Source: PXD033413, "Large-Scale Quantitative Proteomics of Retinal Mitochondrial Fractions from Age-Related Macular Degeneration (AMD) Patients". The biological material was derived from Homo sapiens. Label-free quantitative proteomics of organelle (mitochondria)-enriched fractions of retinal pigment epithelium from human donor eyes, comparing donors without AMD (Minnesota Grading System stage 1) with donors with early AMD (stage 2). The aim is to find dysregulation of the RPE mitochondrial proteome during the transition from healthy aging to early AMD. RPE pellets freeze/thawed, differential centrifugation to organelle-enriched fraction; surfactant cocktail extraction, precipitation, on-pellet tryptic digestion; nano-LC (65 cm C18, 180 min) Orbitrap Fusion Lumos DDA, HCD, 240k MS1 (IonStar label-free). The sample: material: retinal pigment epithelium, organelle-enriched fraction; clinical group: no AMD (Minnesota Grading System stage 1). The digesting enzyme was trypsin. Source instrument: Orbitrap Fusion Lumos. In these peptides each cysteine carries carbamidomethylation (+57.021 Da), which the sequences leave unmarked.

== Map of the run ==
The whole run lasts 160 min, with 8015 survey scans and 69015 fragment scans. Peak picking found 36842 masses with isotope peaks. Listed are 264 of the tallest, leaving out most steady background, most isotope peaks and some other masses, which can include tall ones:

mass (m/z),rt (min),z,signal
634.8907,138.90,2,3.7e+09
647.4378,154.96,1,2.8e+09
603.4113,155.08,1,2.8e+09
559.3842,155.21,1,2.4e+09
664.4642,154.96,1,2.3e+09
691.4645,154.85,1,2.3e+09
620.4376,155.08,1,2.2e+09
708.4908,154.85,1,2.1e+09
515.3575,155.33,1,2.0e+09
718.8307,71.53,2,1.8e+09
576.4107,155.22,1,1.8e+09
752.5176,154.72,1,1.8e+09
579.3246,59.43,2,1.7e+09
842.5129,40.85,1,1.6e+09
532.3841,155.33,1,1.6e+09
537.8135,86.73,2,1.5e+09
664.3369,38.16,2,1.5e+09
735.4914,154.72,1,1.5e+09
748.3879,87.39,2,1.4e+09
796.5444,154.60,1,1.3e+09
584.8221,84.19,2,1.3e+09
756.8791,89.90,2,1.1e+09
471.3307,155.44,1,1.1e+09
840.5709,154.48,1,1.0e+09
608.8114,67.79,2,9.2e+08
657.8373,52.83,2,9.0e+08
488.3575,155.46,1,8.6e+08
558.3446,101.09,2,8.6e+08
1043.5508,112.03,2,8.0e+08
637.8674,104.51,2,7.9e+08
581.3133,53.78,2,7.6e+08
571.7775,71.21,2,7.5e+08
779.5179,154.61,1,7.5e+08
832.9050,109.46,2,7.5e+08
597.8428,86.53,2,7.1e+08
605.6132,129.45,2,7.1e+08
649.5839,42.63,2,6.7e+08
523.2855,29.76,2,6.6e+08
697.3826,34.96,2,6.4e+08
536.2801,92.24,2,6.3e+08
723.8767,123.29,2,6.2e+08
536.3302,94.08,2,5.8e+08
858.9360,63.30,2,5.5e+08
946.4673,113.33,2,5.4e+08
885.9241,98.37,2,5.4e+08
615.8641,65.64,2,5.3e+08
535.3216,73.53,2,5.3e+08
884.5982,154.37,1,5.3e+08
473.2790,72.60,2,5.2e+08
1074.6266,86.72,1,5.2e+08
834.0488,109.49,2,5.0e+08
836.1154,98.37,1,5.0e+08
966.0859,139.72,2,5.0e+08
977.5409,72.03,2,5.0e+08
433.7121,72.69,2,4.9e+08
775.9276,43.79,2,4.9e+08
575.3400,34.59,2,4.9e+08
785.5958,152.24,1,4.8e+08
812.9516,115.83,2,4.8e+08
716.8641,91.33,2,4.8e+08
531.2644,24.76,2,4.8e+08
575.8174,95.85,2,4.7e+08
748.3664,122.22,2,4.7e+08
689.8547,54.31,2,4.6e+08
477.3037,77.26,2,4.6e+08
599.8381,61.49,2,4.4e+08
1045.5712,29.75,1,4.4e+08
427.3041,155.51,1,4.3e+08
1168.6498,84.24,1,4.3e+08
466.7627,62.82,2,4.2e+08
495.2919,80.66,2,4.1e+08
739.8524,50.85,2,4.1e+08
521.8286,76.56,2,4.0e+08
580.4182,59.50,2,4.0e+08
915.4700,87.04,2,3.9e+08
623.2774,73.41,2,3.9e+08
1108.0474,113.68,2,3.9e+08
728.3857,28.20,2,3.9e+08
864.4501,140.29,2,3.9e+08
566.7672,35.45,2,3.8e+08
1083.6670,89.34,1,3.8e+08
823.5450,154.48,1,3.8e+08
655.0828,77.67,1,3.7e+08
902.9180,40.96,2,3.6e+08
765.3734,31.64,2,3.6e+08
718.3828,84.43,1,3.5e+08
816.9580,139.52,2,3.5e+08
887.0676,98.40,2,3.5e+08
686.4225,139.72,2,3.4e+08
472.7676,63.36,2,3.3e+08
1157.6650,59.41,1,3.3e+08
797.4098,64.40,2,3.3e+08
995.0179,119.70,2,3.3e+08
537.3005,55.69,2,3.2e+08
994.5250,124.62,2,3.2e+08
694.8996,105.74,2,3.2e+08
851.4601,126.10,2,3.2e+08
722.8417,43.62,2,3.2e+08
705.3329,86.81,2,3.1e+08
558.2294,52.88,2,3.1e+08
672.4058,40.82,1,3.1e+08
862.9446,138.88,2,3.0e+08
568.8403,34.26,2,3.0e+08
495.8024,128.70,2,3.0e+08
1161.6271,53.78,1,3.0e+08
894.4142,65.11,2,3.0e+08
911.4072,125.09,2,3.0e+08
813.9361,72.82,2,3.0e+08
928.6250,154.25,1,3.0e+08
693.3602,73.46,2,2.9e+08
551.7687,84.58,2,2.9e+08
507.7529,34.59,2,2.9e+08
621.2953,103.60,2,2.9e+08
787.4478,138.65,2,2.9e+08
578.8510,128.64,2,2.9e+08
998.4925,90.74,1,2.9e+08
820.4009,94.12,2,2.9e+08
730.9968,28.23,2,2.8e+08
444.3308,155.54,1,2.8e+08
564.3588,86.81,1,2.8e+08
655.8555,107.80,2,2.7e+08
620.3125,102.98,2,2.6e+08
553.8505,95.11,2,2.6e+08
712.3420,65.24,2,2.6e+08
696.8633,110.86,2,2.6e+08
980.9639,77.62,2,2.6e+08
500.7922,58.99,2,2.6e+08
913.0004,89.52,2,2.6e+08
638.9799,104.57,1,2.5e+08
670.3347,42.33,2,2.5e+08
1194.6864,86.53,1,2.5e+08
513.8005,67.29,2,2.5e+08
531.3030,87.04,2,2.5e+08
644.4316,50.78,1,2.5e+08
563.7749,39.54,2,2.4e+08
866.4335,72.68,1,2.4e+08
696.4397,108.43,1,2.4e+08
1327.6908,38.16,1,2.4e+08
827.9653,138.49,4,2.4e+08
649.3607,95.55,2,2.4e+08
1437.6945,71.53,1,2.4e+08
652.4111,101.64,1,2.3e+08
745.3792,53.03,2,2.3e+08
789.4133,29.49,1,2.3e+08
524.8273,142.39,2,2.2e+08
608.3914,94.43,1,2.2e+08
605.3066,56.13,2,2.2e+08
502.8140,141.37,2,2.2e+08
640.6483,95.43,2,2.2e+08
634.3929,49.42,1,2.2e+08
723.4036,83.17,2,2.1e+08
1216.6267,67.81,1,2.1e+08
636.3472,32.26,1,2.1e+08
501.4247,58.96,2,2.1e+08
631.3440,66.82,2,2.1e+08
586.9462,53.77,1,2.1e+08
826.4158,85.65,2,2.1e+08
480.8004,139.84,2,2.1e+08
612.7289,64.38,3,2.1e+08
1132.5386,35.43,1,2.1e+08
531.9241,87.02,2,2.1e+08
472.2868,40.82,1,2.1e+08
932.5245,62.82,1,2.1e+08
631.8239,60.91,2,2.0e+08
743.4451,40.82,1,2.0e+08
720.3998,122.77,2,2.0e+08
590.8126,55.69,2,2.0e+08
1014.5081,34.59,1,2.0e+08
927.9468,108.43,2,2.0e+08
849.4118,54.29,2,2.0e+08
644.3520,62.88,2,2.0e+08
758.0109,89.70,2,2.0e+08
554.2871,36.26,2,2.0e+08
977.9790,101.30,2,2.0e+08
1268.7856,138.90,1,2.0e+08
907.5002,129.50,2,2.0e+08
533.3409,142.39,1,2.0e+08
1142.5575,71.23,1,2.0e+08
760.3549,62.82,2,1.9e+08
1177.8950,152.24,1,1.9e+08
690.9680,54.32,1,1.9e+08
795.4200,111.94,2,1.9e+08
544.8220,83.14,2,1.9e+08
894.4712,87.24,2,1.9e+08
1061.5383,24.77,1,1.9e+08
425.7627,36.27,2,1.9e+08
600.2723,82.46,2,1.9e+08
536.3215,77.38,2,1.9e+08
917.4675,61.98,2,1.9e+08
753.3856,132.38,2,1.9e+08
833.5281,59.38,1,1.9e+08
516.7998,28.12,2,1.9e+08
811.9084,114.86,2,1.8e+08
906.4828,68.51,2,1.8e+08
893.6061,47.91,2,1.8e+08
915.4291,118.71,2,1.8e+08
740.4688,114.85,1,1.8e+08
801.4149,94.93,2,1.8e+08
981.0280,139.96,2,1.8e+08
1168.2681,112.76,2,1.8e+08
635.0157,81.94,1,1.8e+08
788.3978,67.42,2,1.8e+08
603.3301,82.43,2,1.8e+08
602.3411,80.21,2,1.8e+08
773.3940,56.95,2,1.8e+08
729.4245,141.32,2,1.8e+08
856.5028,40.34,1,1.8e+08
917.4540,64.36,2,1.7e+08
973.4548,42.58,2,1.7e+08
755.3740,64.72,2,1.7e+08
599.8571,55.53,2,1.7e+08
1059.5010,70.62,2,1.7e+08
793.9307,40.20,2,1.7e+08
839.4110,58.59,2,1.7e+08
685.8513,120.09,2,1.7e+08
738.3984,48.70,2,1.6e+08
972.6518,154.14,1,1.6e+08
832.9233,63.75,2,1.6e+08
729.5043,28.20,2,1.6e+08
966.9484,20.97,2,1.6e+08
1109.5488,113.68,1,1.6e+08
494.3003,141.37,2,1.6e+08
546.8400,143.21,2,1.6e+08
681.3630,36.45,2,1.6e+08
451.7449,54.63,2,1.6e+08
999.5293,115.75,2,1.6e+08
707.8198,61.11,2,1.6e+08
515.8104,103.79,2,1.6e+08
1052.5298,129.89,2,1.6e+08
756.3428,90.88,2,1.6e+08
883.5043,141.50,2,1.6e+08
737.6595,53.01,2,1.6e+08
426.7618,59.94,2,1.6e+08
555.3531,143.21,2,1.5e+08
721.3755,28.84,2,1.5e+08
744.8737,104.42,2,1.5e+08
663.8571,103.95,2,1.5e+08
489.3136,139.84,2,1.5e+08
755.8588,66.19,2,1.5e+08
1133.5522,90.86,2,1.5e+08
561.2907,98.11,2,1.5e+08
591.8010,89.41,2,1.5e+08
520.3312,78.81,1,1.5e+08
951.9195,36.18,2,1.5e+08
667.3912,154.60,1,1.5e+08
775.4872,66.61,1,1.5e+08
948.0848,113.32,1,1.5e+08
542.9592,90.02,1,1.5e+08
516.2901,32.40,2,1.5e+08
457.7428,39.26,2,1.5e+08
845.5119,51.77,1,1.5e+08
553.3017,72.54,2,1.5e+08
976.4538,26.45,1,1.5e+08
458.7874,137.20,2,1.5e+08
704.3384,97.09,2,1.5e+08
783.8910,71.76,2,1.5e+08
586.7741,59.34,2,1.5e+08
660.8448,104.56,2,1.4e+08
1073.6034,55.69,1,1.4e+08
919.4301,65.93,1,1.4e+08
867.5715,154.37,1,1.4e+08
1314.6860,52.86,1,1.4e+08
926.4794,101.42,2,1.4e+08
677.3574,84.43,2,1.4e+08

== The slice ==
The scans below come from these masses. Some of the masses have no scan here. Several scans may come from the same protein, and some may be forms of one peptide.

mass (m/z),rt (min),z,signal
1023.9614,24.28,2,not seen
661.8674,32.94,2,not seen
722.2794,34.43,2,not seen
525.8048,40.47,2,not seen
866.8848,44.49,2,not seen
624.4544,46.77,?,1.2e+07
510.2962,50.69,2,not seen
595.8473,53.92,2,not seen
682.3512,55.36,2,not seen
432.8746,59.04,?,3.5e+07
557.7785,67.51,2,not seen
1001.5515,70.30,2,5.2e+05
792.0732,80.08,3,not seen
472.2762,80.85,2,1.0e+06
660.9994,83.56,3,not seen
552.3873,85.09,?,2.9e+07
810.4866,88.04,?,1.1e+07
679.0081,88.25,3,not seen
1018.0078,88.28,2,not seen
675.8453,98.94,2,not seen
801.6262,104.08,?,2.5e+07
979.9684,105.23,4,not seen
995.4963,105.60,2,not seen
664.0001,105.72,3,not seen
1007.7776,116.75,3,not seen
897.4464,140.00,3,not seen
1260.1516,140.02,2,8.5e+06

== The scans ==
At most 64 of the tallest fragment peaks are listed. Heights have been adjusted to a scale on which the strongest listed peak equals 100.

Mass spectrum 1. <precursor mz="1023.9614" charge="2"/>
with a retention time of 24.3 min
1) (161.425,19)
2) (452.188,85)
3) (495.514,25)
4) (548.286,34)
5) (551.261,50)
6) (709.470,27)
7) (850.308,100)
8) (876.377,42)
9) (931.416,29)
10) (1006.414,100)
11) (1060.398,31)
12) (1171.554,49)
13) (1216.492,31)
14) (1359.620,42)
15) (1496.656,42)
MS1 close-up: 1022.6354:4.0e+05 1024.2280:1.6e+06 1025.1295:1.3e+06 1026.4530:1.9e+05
Plausible peptides:
#1 GQHEVHGMPSANTH[+15.9949]NTWK 45%
#2 GQHEVHGM[+15.9949]PSANTHNTWK 20%
#3 GQHEVHGMP[+15.9949]SANTHNTWK 15%
#4 GQHEVHGMPSANTHNTW[+15.9949]K 10%
Protein: Stromal cell-derived factor 2-like protein 1 (SDF2L1, Q9HCN8)
Assignments under the best match: 452.19 (b4), 548.29 (y4), 551.26 (b5), 876.38 (b8), 931.42 (y16^2+), 1171.55 (y10), 1359.62 (y12), 1496.66 (y13)

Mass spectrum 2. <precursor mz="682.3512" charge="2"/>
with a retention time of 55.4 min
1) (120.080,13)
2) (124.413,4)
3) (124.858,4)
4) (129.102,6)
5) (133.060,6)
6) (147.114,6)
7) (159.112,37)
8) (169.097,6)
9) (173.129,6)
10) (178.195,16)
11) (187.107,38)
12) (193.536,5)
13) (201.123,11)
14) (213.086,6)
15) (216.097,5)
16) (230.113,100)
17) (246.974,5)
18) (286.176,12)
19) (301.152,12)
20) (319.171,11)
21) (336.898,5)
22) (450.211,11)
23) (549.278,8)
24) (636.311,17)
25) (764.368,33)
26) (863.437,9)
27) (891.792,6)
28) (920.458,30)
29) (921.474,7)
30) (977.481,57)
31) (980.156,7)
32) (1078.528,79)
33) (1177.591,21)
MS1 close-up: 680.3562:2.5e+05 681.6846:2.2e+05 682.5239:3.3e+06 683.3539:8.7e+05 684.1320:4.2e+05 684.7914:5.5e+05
Plausible peptides:
#1 SVVTGGVQSVMGSR 99%
Protein: Perilipin-3 (PLIN3, O60664)
Assignments: 159.11 (a2), 169.10 (b2-H2O), 173.13 (internal VT-CO), 187.11 (b2), 201.12 (internal VT), 216.10 (internal QS), 286.18 (b3), 319.17 (y3), 450.21 (y4), 549.28 (y5), 636.31 (y6), 764.37 (y7), 863.44 (y8), 920.46 (y9), 977.48 (y10), 1078.53 (y11), 1177.59 (y12)

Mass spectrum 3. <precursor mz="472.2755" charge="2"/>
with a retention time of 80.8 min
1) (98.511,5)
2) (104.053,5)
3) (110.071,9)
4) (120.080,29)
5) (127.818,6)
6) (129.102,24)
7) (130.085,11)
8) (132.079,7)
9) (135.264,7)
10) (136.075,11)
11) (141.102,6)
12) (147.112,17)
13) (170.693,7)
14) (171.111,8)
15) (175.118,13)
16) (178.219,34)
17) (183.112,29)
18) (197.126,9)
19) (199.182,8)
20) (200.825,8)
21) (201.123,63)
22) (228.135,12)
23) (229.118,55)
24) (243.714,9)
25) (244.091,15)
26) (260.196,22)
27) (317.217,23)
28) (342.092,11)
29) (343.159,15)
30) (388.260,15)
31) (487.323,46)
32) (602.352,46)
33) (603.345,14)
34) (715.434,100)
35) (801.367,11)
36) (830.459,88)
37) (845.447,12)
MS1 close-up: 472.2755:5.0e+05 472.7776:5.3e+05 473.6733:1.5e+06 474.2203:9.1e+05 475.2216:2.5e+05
Plausible peptides:
#1 LDLDVAGLK 99%
Protein: Amine oxidase [copper-containing] 2 (AOC2, O75106)
Assignments: 129.10 (y1-H2O), 130.09 (y1-NH3), 147.11 (y1), 171.11 (internal VA), 201.12 (a2), 228.14 (internal VAG), 229.12 (b2), 260.20 (y2), 317.22 (y3), 343.16 (internal DVAG), 487.32 (y5), 602.35 (y6), 715.43 (y7), 830.46 (y8)

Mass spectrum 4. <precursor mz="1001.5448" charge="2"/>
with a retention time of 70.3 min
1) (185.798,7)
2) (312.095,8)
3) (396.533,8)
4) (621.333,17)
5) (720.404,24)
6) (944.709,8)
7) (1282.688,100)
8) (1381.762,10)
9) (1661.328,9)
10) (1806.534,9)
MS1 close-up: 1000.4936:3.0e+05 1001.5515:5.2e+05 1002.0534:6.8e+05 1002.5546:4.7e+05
Plausible peptides:
#1 ITAPTHVPLQYIGPNQPR 60%
Protein: Serine--tRNA ligase, mitochondrial (SARS2, Q9NP81), if the peptide is right
Assignments: 621.33 (b6), 720.40 (b7), 1282.69 (y11), 1381.76 (y12)

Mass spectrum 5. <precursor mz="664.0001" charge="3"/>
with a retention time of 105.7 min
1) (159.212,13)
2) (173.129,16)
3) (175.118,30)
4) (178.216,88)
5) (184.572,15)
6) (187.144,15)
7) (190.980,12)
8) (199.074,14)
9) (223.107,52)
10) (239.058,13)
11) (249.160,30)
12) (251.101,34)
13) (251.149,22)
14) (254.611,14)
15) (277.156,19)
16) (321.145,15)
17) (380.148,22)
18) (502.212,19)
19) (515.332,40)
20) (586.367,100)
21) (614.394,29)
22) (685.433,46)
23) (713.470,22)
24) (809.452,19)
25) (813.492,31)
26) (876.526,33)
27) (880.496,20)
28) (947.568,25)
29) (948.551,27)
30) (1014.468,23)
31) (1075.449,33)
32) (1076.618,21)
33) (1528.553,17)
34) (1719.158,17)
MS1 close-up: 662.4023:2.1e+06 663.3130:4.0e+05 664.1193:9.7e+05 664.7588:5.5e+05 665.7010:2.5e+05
Plausible peptides:
#1 IGDTDLAGMSSEQVAQVLR 90%
Protein: Multiple PDZ domain protein (MPDZ, O75970)
Assignments: 175.12 (y1), 502.21 (b5), 515.33 (y4), 586.37 (y5), 685.43 (y6), 813.49 (y7)

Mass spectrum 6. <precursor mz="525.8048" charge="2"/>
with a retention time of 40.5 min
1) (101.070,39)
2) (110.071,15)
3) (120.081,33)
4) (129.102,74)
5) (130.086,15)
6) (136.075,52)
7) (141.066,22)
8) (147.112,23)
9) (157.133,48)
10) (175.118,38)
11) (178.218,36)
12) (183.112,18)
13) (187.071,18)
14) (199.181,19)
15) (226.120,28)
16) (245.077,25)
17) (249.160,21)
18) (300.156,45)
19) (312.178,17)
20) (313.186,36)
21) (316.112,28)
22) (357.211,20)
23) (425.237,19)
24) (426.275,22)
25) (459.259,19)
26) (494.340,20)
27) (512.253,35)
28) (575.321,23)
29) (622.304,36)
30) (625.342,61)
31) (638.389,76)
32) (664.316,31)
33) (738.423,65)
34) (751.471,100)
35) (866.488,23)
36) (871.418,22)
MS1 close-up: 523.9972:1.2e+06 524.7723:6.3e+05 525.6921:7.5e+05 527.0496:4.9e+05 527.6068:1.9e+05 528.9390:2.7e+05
Plausible peptides:
#1 ALQLLAEHR 99%
Protein: Phospholipid-transporting ATPase ABCA7 (ABCA7, Q8IZY2)
Assignments: 101.07 (imm(Q)), 110.07 (imm(H)), 157.13 (a2), 175.12 (y1), 312.18 (y2), 313.19 (b3), 425.24 (y7-NH3^2+), 426.28 (b4), 512.25 (y4), 625.34 (y5), 738.42 (y6), 866.49 (y7)

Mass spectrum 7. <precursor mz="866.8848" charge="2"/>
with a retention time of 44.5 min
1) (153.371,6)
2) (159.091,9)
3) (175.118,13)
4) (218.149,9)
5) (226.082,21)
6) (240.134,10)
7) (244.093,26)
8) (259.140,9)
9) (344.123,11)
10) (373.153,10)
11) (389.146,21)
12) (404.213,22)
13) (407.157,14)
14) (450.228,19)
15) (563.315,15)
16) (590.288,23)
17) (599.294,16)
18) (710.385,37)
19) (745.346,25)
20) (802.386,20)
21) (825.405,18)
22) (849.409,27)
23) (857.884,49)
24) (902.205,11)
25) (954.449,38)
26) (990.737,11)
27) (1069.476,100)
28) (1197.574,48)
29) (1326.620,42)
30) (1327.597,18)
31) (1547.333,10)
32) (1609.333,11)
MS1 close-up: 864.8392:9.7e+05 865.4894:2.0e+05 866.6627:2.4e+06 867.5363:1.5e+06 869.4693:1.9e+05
Plausible peptides:
#1 ENYEKDEDFLSSTR 99%
Protein: Multiple PDZ domain protein (MPDZ, O75970)
Assignments: 175.12 (y1), 226.08 (b2-H2O), 244.09 (b2), 259.14 (y2-NH3), 389.15 (b3-H2O), 407.16 (b3), 450.23 (y4), 563.32 (y5), 590.29 (y10-H2O^2+), 599.29 (y10^2+), 710.39 (y6), 745.35 (y12^2+), 825.41 (y7), 857.88 (precursor-H2O^2+), 954.45 (y8), 1069.48 (y9), 1197.57 (y10), 1326.62 (y11)

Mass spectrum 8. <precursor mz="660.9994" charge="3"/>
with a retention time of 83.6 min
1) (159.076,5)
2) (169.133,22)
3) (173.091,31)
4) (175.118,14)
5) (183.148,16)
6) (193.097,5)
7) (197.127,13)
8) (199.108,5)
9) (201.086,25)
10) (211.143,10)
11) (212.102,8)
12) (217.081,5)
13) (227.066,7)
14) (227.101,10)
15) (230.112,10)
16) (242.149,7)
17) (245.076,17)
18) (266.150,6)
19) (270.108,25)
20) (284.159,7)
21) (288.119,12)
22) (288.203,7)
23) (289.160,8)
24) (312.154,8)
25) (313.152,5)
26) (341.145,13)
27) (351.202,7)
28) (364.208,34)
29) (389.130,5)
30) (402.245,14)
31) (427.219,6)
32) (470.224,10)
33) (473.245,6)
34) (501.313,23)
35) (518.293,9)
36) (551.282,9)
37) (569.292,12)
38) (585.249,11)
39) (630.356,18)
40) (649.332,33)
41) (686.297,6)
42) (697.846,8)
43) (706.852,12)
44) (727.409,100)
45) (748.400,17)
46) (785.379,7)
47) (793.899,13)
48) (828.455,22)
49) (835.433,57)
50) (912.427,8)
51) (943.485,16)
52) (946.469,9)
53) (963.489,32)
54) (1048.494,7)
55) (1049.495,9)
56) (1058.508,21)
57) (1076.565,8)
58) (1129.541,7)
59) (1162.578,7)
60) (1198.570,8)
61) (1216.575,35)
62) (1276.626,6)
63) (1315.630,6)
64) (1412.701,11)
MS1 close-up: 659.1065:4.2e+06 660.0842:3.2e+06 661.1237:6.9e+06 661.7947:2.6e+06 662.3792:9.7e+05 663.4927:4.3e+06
Plausible peptides:
#1 AESAPLPVSADDTPEVLNR 99%
Protein: Phosphatidate cytidylyltransferase 2 (CDS2, O95674)
Assignments: 159.08 (internal SA), 169.13 (internal PV-CO), 173.09 (a2), 175.12 (y1), 183.15 (internal PL-CO), 197.13 (internal PV), 199.11 (internal TP), 201.09 (b2), 211.14 (internal PL), 217.08 (internal ES), 227.10 (internal PE), 266.15 (internal PVS-H2O), 270.11 (b3-H2O), 284.16 (internal PVS), 288.12 (b3), 289.16 (y2), 341.15 (b4-H2O), 364.21 (y6^2+), 389.13 (internal SADD), 402.25 (y3), 427.22 (internal TPEV), 470.22 (internal PVSAD), 501.31 (y4), 551.28 (b6-H2O), 569.29 (b6), 585.25 (internal PVSADD), 630.36 (y5), 697.85 (y13-H2O^2+), 706.85 (y13^2+), 727.41 (y6), 828.46 (y7), 943.49 (y8), 946.47 (y18-H2O^2+), 1058.51 (y9), 1129.54 (y10), 1198.57 (y11-H2O), 1216.58 (y11), 1412.70 (y13)
Probably mixed in: EDIQSVMTEIR [z=2] - 245.08 (b2), 288.20 (y2), 518.29 (y4), 649.33 (y5), 748.40 (y6), 835.43 (y7), 963.49 (y8)

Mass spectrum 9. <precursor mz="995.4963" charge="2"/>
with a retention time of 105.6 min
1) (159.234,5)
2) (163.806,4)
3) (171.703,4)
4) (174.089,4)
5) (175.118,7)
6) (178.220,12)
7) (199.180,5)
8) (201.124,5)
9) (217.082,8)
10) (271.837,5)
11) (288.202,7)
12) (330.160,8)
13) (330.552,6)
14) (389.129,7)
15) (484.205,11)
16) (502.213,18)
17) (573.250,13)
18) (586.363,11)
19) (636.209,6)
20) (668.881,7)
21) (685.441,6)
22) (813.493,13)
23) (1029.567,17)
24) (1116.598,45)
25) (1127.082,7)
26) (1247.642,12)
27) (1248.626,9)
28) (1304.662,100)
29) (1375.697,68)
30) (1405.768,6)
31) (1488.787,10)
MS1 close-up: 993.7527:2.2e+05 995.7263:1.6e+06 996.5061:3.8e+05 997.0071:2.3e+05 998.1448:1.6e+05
The same neutral mass as scan 5, in a different charge state and at about the same time. Recurring here: scan 5's b5, y1, y5, y6 and y7.
Plausible peptides:
#1 IGDTDLAGMSSEQVAQVLR 99%
Protein: Multiple PDZ domain protein (MPDZ, O75970)
Assignments: 175.12 (y1), 217.08 (internal DT), 288.20 (y2), 389.13 (internal GDTD), 484.21 (b5-H2O), 502.21 (b5), 586.36 (y5), 685.44 (y6), 813.49 (y7), 1029.57 (y9), 1116.60 (y10), 1247.64 (y11), 1304.66 (y12), 1375.70 (y13), 1488.79 (y14)

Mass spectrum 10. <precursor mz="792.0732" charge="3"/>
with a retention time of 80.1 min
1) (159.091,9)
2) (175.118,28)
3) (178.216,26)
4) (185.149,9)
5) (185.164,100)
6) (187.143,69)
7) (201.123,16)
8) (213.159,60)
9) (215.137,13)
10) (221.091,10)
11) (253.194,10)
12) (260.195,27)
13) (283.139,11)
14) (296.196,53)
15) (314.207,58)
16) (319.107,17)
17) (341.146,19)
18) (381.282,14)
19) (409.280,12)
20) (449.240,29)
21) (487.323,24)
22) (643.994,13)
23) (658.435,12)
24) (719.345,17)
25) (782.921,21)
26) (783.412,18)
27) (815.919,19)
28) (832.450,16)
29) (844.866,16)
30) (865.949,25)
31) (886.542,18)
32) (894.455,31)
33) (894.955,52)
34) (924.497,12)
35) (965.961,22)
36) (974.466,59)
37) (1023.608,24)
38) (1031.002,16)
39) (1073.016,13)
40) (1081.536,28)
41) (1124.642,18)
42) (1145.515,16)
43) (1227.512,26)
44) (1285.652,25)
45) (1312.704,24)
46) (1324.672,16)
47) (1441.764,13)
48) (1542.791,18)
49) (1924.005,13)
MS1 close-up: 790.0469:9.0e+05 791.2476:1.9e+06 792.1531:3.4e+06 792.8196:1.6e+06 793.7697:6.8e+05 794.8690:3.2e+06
Plausible peptides:
#1 IVTICGTSTEGMTHTQAVNLLK 99%
Protein: Multiple PDZ domain protein (MPDZ, O75970)
Assignments: 185.16 (a2), 187.14 (y3^2+), 201.12 (internal VT), 213.16 (b2), 215.14 (internal TI), 260.20 (y2), 296.20 (b3-H2O), 314.21 (b3), 319.11 (internal CGT), 409.28 (b4-H2O), 487.32 (y4), 865.95 (y16^2+), 886.54 (y8), 894.46 (y17^2+), 894.96 (y17^2+ iso1), 965.96 (y18-NH3^2+), 974.47 (y18^2+), 1023.61 (y9), 1031.00 (y19^2+), 1073.02 (y20-NH3^2+), 1081.54 (y20^2+), 1124.64 (y10), 1312.70 (y12), 1441.76 (y13), 1542.79 (y14)

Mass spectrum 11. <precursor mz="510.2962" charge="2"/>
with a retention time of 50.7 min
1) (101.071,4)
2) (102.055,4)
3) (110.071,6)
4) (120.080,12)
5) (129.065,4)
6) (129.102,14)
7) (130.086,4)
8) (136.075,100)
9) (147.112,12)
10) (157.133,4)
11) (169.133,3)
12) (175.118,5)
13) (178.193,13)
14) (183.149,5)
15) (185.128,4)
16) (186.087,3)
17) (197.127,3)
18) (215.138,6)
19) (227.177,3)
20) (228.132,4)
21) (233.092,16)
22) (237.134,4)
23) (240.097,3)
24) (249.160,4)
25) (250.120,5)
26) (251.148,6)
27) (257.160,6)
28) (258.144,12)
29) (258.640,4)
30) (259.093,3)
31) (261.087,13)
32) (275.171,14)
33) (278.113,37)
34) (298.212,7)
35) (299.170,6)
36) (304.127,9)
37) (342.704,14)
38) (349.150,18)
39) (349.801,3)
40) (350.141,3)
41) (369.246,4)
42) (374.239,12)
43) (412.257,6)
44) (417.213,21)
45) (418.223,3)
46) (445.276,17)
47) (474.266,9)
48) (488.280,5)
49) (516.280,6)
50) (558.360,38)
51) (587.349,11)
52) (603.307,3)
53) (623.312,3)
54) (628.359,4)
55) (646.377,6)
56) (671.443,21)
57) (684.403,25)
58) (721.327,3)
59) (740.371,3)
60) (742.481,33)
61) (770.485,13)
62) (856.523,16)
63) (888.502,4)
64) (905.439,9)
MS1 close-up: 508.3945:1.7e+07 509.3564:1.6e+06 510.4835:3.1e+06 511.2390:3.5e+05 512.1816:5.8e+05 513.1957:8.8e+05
Plausible peptides:
#1 YNALLAVQK 99%
Protein: V-type proton ATPase subunit H (ATP6V1H, Q9UI12)
Assignments: 101.07 (imm(Q)), 129.10 (y1-H2O), 130.09 (y1-NH3), 136.08 (imm(Y)), 147.11 (y1), 157.13 (internal AL-CO), 185.13 (internal AL), 186.09 (internal NA), 228.13 (internal VQ), 250.12 (a2), 257.16 (y2-H2O), 258.14 (y2-NH3), 261.09 (b2-NH3), 275.17 (y2), 278.11 (b2), 298.21 (internal ALL), 299.17 (internal NAL), 349.15 (b3), 369.25 (internal ALLA), 374.24 (y3), 412.26 (internal NALL), 445.28 (y4), 558.36 (y5), 671.44 (y6), 742.48 (y7), 856.52 (y8)

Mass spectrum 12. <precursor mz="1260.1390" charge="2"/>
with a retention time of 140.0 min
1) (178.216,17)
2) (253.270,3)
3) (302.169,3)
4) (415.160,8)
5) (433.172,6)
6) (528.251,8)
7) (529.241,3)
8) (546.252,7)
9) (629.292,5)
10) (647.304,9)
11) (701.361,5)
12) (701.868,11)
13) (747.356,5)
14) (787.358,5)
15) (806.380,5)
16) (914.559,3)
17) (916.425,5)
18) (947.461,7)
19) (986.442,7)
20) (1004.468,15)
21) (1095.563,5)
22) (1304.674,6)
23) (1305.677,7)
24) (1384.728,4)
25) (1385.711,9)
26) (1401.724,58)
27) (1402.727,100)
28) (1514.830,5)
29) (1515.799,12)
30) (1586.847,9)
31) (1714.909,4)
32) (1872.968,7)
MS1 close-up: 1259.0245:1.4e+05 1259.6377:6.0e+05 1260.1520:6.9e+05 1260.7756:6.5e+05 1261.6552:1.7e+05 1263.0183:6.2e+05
Plausible peptides:
#1 GDEKIKGFIWDLITPTEDGQTR 60%
Protein: Chromodomain-helicase-DNA-binding protein 9 (CHD9, Q3L8U1), if the peptide is right
Assignments: 701.87 (b12^2+), 806.38 (y7), 916.43 (y16-NH3^2+), 986.44 (y9-H2O), 1004.47 (y9), 1384.73 (b12-H2O), 1385.71 (b12-NH3), 1402.73 (b12), 1515.80 (b13)

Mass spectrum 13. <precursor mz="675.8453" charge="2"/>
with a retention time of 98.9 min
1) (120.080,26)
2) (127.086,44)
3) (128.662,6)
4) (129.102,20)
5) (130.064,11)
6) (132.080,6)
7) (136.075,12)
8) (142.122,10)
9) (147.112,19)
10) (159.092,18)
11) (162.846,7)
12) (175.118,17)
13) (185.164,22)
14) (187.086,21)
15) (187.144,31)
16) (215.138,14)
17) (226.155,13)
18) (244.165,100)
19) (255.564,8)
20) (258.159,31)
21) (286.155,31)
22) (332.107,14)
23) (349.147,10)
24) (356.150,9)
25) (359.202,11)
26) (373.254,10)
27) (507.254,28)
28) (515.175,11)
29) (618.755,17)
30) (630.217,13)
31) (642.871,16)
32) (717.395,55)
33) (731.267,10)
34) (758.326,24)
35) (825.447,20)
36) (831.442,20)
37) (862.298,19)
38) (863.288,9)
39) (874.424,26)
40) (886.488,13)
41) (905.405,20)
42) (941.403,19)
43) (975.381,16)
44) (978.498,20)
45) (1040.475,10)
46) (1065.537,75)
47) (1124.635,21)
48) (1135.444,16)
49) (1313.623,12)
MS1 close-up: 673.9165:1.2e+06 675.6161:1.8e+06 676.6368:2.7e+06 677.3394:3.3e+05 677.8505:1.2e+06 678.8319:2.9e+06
Plausible peptides:
#1 VWSFNPIMQTK 99%
Protein: WD repeat-containing protein 91 (WDR91, A4D1P6)
Assignments: 120.08 (imm(F)), 129.10 (y1-H2O), 147.11 (y1), 159.09 (imm(W)), 258.16 (a2), 286.16 (b2), 349.15 (internal SFN), 359.20 (y6^2+), 507.25 (y4), 717.40 (y6), 831.44 (y7), 978.50 (y8), 1065.54 (y9)

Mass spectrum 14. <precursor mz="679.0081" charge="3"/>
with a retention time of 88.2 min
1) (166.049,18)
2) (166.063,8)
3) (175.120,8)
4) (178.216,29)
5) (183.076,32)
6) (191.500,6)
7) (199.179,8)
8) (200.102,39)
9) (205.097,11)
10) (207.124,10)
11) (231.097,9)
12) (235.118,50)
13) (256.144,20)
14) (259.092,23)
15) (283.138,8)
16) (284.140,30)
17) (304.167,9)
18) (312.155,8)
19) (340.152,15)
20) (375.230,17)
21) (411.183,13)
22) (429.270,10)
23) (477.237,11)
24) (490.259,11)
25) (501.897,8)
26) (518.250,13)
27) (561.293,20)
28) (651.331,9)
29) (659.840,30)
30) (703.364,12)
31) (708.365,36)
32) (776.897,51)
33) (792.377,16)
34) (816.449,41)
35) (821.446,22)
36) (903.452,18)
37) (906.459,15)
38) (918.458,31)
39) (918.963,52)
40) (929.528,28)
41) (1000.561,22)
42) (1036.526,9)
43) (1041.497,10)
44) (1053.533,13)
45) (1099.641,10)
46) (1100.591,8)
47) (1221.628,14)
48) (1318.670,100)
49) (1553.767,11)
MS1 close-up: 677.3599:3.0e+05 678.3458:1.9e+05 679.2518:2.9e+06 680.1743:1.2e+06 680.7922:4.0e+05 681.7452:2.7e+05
Plausible peptides:
#1 AQPWPHPGQSQLFADLSR 99%
Protein: Amine oxidase [copper-containing] 2 (AOC2, O75106)
Assignments: 175.12 (y1), 183.08 (b2-NH3), 200.10 (b2), 207.12 (internal PH-CO), 235.12 (internal PH), 256.14 (internal PW-CO), 283.14 (internal PGQ), 284.14 (internal PW), 375.23 (y3), 490.26 (y4), 518.25 (internal PWPH), 561.29 (y5), 651.33 (y12-NH3^2+), 659.84 (y12^2+), 708.37 (y6), 776.90 (y14^2+), 821.45 (y7), 918.46 (y16^2+), 918.96 (y16^2+ iso1), 1036.53 (y9), 1221.63 (y11), 1318.67 (y12)

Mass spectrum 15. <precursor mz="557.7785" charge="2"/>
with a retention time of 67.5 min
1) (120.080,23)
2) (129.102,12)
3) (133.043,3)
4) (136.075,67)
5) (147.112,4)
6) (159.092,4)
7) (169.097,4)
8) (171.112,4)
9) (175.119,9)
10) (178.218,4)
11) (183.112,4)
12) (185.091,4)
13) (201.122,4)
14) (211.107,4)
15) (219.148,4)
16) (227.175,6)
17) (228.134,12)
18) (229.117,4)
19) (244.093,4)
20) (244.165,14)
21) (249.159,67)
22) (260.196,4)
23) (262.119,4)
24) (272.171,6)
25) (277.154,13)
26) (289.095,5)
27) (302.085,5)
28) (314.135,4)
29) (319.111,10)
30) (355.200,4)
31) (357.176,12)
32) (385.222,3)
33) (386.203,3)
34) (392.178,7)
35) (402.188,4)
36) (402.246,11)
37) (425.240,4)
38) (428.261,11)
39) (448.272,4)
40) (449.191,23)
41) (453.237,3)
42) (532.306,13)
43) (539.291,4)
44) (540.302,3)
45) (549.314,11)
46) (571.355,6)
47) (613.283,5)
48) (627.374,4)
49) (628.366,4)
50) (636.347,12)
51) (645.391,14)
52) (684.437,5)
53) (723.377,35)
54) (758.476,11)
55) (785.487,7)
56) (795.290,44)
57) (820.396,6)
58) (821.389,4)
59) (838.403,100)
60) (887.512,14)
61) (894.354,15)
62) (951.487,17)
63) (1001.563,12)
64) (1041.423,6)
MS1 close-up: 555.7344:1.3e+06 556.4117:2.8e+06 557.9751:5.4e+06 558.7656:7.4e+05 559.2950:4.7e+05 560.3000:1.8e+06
Plausible peptides:
#1 YLDSSFGLGR 99%
Protein: Amine oxidase [copper-containing] 2 (AOC2, O75106)
Assignments: 120.08 (imm(F)), 136.08 (imm(Y)), 171.11 (internal GL), 175.12 (y1), 201.12 (internal LD-CO), 229.12 (internal LD), 249.16 (a2), 277.15 (b2), 385.22 (y4-NH3), 392.18 (b3), 402.25 (y4), 549.31 (y5), 636.35 (y6), 723.38 (y7), 820.40 (y8-H2O), 838.40 (y8), 951.49 (y9)
Probably mixed in: INEILSNALK [z=2] - 147.11 (y1), 228.13 (b2), 260.20 (y2), 357.18 (b3), 532.31 (y5), 645.39 (y6), 758.48 (y7), 887.51 (y8), 1001.56 (y9)

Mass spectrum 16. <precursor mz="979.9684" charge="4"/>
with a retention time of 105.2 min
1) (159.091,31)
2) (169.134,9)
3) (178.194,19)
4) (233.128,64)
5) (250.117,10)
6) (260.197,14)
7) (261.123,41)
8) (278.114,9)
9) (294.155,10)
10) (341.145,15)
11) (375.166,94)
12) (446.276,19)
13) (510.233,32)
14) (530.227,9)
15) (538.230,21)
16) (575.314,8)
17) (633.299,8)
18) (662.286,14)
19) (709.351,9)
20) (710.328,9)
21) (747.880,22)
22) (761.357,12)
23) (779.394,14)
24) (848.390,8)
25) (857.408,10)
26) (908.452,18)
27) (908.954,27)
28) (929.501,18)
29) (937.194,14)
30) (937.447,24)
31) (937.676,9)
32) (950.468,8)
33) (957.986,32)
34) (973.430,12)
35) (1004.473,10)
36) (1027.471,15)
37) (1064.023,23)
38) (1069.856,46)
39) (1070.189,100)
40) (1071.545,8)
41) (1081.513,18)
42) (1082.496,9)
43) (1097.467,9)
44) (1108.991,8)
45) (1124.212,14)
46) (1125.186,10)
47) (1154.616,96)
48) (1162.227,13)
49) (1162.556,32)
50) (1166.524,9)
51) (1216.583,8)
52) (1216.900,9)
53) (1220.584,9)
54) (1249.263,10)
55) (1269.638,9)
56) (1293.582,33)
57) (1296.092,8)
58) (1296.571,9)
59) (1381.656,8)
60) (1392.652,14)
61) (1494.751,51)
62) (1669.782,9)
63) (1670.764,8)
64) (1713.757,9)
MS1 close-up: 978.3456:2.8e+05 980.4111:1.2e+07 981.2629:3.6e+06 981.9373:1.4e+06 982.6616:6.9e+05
Plausible peptides:
#1 ATPYNYPVPVRDDGNMPDVPSHPQDPQGPSLEWLK 90%
Protein: NADH dehydrogenase [ubiquinone] 1 alpha subcomplex subunit 3 (NDUFA3, O95167)
Assignments: 159.09 (imm(W)), 260.20 (y2), 341.15 (internal PQD), 375.17 (internal PYN), 446.28 (y3), 530.23 (b5-NH3), 538.23 (internal PYNY), 575.31 (y4), 633.30 (internal PDVPSH), 662.29 (internal PSHPQD), 710.33 (b6), 747.88 (y13^2+), 908.45 (y16^2+), 908.95 (y16^2+ iso1), 929.50 (y8), 957.99 (y17^2+), 1004.47 (y27^3+), 1064.02 (y19^2+), 1069.86 (y29^3+), 1070.19 (y29^3+ iso1), 1124.21 (y30^3+), 1154.62 (y10), 1162.23 (y31^3+), 1162.56 (y31^3+ iso1), 1216.58 (y32^3+), 1269.64 (y11), 1494.75 (y13)

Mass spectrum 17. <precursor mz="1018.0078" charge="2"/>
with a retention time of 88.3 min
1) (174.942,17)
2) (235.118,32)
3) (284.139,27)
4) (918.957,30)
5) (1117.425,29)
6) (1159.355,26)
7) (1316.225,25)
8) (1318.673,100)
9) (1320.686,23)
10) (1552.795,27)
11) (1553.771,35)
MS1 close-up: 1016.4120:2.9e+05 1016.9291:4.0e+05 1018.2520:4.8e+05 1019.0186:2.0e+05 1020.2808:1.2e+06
Plausible peptides:
#1 AQPWPHPGQSQLFADLSR 60%
Protein: Amine oxidase [copper-containing] 2 (AOC2, O75106), if the peptide is right
Assignments: 1318.67 (y12), 1552.80 (y14)

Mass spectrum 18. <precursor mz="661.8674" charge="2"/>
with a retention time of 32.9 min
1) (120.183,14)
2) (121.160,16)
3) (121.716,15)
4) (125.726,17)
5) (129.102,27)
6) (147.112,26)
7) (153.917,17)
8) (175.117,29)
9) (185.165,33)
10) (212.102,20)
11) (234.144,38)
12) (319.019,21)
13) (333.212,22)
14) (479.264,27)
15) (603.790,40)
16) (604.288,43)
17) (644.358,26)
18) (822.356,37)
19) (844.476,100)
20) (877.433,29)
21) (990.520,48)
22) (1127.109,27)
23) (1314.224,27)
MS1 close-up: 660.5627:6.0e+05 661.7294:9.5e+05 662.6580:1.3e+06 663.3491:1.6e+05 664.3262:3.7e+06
Plausible peptides:
#1 IVEHPSDVIVSK 90%
Protein: Roundabout homolog 2 (ROBO2, Q9HCK4)
Assignments: 129.10 (y1-H2O), 147.11 (y1), 185.17 (a2), 234.14 (y2), 333.21 (y3), 479.26 (b4), 844.48 (y8), 877.43 (b8), 990.52 (b9)

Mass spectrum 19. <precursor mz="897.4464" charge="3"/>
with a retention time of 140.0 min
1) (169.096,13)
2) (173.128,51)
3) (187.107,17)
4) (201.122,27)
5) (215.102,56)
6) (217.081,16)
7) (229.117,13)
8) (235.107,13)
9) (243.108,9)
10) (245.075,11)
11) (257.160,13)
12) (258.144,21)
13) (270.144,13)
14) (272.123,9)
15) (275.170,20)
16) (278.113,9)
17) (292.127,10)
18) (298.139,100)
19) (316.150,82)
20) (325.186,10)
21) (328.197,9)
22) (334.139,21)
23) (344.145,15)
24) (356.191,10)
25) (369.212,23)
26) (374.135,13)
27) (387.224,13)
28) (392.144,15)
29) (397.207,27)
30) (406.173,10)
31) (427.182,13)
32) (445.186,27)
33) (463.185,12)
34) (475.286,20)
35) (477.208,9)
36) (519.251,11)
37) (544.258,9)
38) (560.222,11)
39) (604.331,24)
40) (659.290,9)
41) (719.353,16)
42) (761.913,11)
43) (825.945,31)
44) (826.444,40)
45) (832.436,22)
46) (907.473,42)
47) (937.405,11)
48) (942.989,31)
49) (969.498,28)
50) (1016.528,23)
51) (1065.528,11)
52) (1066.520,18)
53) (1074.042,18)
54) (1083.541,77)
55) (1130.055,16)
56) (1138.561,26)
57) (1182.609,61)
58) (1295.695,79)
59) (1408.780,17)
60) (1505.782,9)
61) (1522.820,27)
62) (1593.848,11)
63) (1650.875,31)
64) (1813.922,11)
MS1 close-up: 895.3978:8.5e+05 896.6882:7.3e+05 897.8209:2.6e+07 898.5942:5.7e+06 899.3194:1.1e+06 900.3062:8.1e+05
Plausible peptides:
#1 VDTVEDFAYGANILVNHLDESLQK 99%
Protein: Lecithin retinol acyltransferase (LRAT, O95237)
Assignments: 173.13 (internal TV-CO), 187.11 (a2), 201.12 (internal TV), 215.10 (b2), 217.08 (internal DT), 229.12 (internal VE), 235.11 (internal AY), 243.11 (internal GAN), 245.08 (internal ED), 257.16 (y2-H2O), 258.14 (y2-NH3), 275.17 (y2), 292.13 (internal AYG), 298.14 (b3-H2O), 316.15 (b3), 334.14 (internal DFA), 344.15 (internal VED), 356.19 (internal GANI), 374.14 (internal EDF-H2O), 392.14 (internal EDF), 397.21 (b4-H2O), 406.17 (internal YGAN), 463.19 (internal EDFA), 475.29 (y4), 544.26 (b5), 604.33 (y5), 659.29 (b6), 719.35 (y6), 761.91 (y13^2+), 825.95 (y15^2+), 826.44 (y15^2+ iso1), 832.44 (y7), 907.47 (y16^2+), 942.99 (y17^2+), 969.50 (y8), 1016.53 (y18^2+), 1065.53 (y9-H2O), 1066.52 (y9-NH3), 1074.04 (y19^2+), 1083.54 (y9), 1130.06 (y20-NH3^2+), 1138.56 (y20^2+), 1182.61 (y10), 1295.70 (y11), 1408.78 (y12), 1505.78 (y13-NH3), 1522.82 (y13), 1593.85 (y14), 1650.88 (y15), 1813.92 (y16)

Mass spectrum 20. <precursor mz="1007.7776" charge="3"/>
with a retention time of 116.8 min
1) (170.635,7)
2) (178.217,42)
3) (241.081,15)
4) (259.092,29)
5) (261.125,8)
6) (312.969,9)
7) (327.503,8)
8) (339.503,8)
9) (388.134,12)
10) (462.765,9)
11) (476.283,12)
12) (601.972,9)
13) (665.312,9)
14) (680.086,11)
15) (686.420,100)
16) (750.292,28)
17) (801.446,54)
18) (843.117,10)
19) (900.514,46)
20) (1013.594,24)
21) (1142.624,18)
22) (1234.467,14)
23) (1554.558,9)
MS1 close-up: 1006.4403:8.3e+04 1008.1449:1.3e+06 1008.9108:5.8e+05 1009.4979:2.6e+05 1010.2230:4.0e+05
Plausible peptides:
#1 M[+15.9949]LTESGDPEEEEEEEEELVDPLTTVR 90%
Protein: Cytochrome b-c1 complex subunit 6, mitochondrial (UQCRH, P07919) (or a close relative)
Assignments: 241.08 (internal EE-H2O), 259.09 (internal EE), 261.13 (b2), 388.13 (internal EEE), 476.28 (y4), 686.42 (y6), 750.29 (b7), 801.45 (y7), 900.51 (y8), 1013.59 (y9), 1142.62 (y10), 1234.47 (b11)

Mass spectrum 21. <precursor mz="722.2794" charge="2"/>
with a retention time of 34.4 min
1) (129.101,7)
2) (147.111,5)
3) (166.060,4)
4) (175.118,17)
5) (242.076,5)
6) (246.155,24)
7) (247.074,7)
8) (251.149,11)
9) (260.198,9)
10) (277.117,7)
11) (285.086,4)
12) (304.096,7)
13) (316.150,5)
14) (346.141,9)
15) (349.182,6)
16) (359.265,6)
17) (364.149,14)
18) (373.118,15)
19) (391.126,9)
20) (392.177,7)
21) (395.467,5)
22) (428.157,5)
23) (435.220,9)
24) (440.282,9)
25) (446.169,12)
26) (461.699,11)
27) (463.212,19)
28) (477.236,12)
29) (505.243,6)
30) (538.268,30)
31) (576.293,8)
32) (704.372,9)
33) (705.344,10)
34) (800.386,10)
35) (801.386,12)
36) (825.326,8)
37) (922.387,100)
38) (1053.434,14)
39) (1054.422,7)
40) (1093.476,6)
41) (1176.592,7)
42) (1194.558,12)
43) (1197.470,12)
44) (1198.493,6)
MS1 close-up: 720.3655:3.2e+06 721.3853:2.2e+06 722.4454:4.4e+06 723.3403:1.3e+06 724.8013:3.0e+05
Plausible peptides:
#1 MDGSMPSEMESSR 99%
Protein: Melanoma inhibitory activity protein 2 (MIA2, Q96PC5) (or a close relative)
Assignments: 175.12 (y1), 247.07 (b2), 304.10 (b3), 349.18 (y3), 373.12 (b4-H2O), 391.13 (b4), 461.70 (y8^2+), 825.33 (y7), 922.39 (y8), 1053.43 (y9), 1197.47 (y11)

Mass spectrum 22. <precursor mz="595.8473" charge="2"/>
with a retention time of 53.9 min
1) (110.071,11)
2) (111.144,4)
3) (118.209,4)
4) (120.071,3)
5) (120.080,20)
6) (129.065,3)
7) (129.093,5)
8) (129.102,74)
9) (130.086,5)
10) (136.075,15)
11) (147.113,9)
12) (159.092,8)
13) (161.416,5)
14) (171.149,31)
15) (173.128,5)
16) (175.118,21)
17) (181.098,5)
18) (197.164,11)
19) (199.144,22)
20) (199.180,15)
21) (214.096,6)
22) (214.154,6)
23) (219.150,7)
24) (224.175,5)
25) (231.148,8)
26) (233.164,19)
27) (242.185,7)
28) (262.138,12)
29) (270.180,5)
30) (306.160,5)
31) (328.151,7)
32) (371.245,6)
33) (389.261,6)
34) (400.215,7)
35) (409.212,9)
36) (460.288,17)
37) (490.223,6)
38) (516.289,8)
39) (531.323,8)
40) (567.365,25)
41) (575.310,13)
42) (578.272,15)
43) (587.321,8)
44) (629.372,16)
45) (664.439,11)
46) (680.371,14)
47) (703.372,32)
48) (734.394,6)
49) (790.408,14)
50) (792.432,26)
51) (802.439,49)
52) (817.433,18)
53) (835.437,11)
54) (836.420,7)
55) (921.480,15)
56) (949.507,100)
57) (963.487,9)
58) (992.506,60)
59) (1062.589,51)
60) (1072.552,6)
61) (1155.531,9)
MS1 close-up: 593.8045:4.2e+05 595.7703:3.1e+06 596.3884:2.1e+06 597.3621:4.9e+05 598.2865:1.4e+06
Plausible peptides:
#1 KLFVQDLATR 99%
Protein: Kinesin-1 heavy chain (KIF5B, P33176)
Assignments: 120.08 (imm(F)), 175.12 (y1), 224.18 (b2-H2O), 242.19 (b2), 371.25 (b3-H2O), 460.29 (y4), 575.31 (y5), 703.37 (y6), 802.44 (y7), 949.51 (y8), 1062.59 (y9)
Probably mixed in: VVAEYLNGAVR [z=2] - 199.14 (b2), 270.18 (b3), 516.29 (y5), 629.37 (y6), 792.43 (y7), 921.48 (y8), 992.51 (y9)

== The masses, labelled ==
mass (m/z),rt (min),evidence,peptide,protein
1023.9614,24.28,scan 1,GQHEVHGMPSANTH[+15.9949]NTWK (site uncertain),SDF2L1
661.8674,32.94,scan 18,IVEHPSDVIVSK,ROBO2
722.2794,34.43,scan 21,MDGSMPSEMESSR,MIA2 (or a close relative)
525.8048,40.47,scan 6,ALQLLAEHR,ABCA7
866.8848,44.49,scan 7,ENYEKDEDFLSSTR,MPDZ
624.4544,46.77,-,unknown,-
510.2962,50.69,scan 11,YNALLAVQK,ATP6V1H
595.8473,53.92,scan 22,KLFVQDLATR,KIF5B
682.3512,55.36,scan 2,SVVTGGVQSVMGSR,PLIN3
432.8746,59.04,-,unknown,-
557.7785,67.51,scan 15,YLDSSFGLGR,AOC2
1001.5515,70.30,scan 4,ITAPTHVPLQYIGPNQPR (uncertain),"SARS2, if the peptide is right"
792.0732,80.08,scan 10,IVTICGTSTEGMTHTQAVNLLK,MPDZ
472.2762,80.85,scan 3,LDLDVAGLK,AOC2
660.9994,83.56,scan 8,AESAPLPVSADDTPEVLNR,CDS2
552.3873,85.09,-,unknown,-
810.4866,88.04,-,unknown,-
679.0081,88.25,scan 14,AQPWPHPGQSQLFADLSR,AOC2
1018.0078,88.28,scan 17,AQPWPHPGQSQLFADLSR (uncertain),"AOC2, if the peptide is right"
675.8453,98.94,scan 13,VWSFNPIMQTK,WDR91
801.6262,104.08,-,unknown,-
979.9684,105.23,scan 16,ATPYNYPVPVRDDGNMPDVPSHPQDPQGPSLEWLK,NDUFA3
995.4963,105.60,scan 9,IGDTDLAGMSSEQVAQVLR,MPDZ
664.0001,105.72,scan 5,IGDTDLAGMSSEQVAQVLR,MPDZ
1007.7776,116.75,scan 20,M[+15.9949]LTESGDPEEEEEEEEELVDPLTTVR,UQCRH (or a close relative)
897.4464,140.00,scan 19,VDTVEDFAYGANILVNHLDESLQK,LRAT
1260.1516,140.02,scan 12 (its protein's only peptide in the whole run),GDEKIKGFIWDLITPTEDGQTR (uncertain),"CHD9, if the peptide is right (rests on one peptide)"

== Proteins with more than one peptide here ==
- Scans 3, 14 and 15: 3 peptides of Amine oxidase [copper-containing] 2 (AOC2, O75106). These scans cover residues 44-61, 378-387 and 524-532 of its 756 residues. Scan 17 may belong here too.
- Scans 5, 7, 9 and 10: 3 peptides of Multiple PDZ domain protein (MPDZ, O75970). These scans cover residues 305-323, 492-505 and 1913-1934 of its 2070 residues.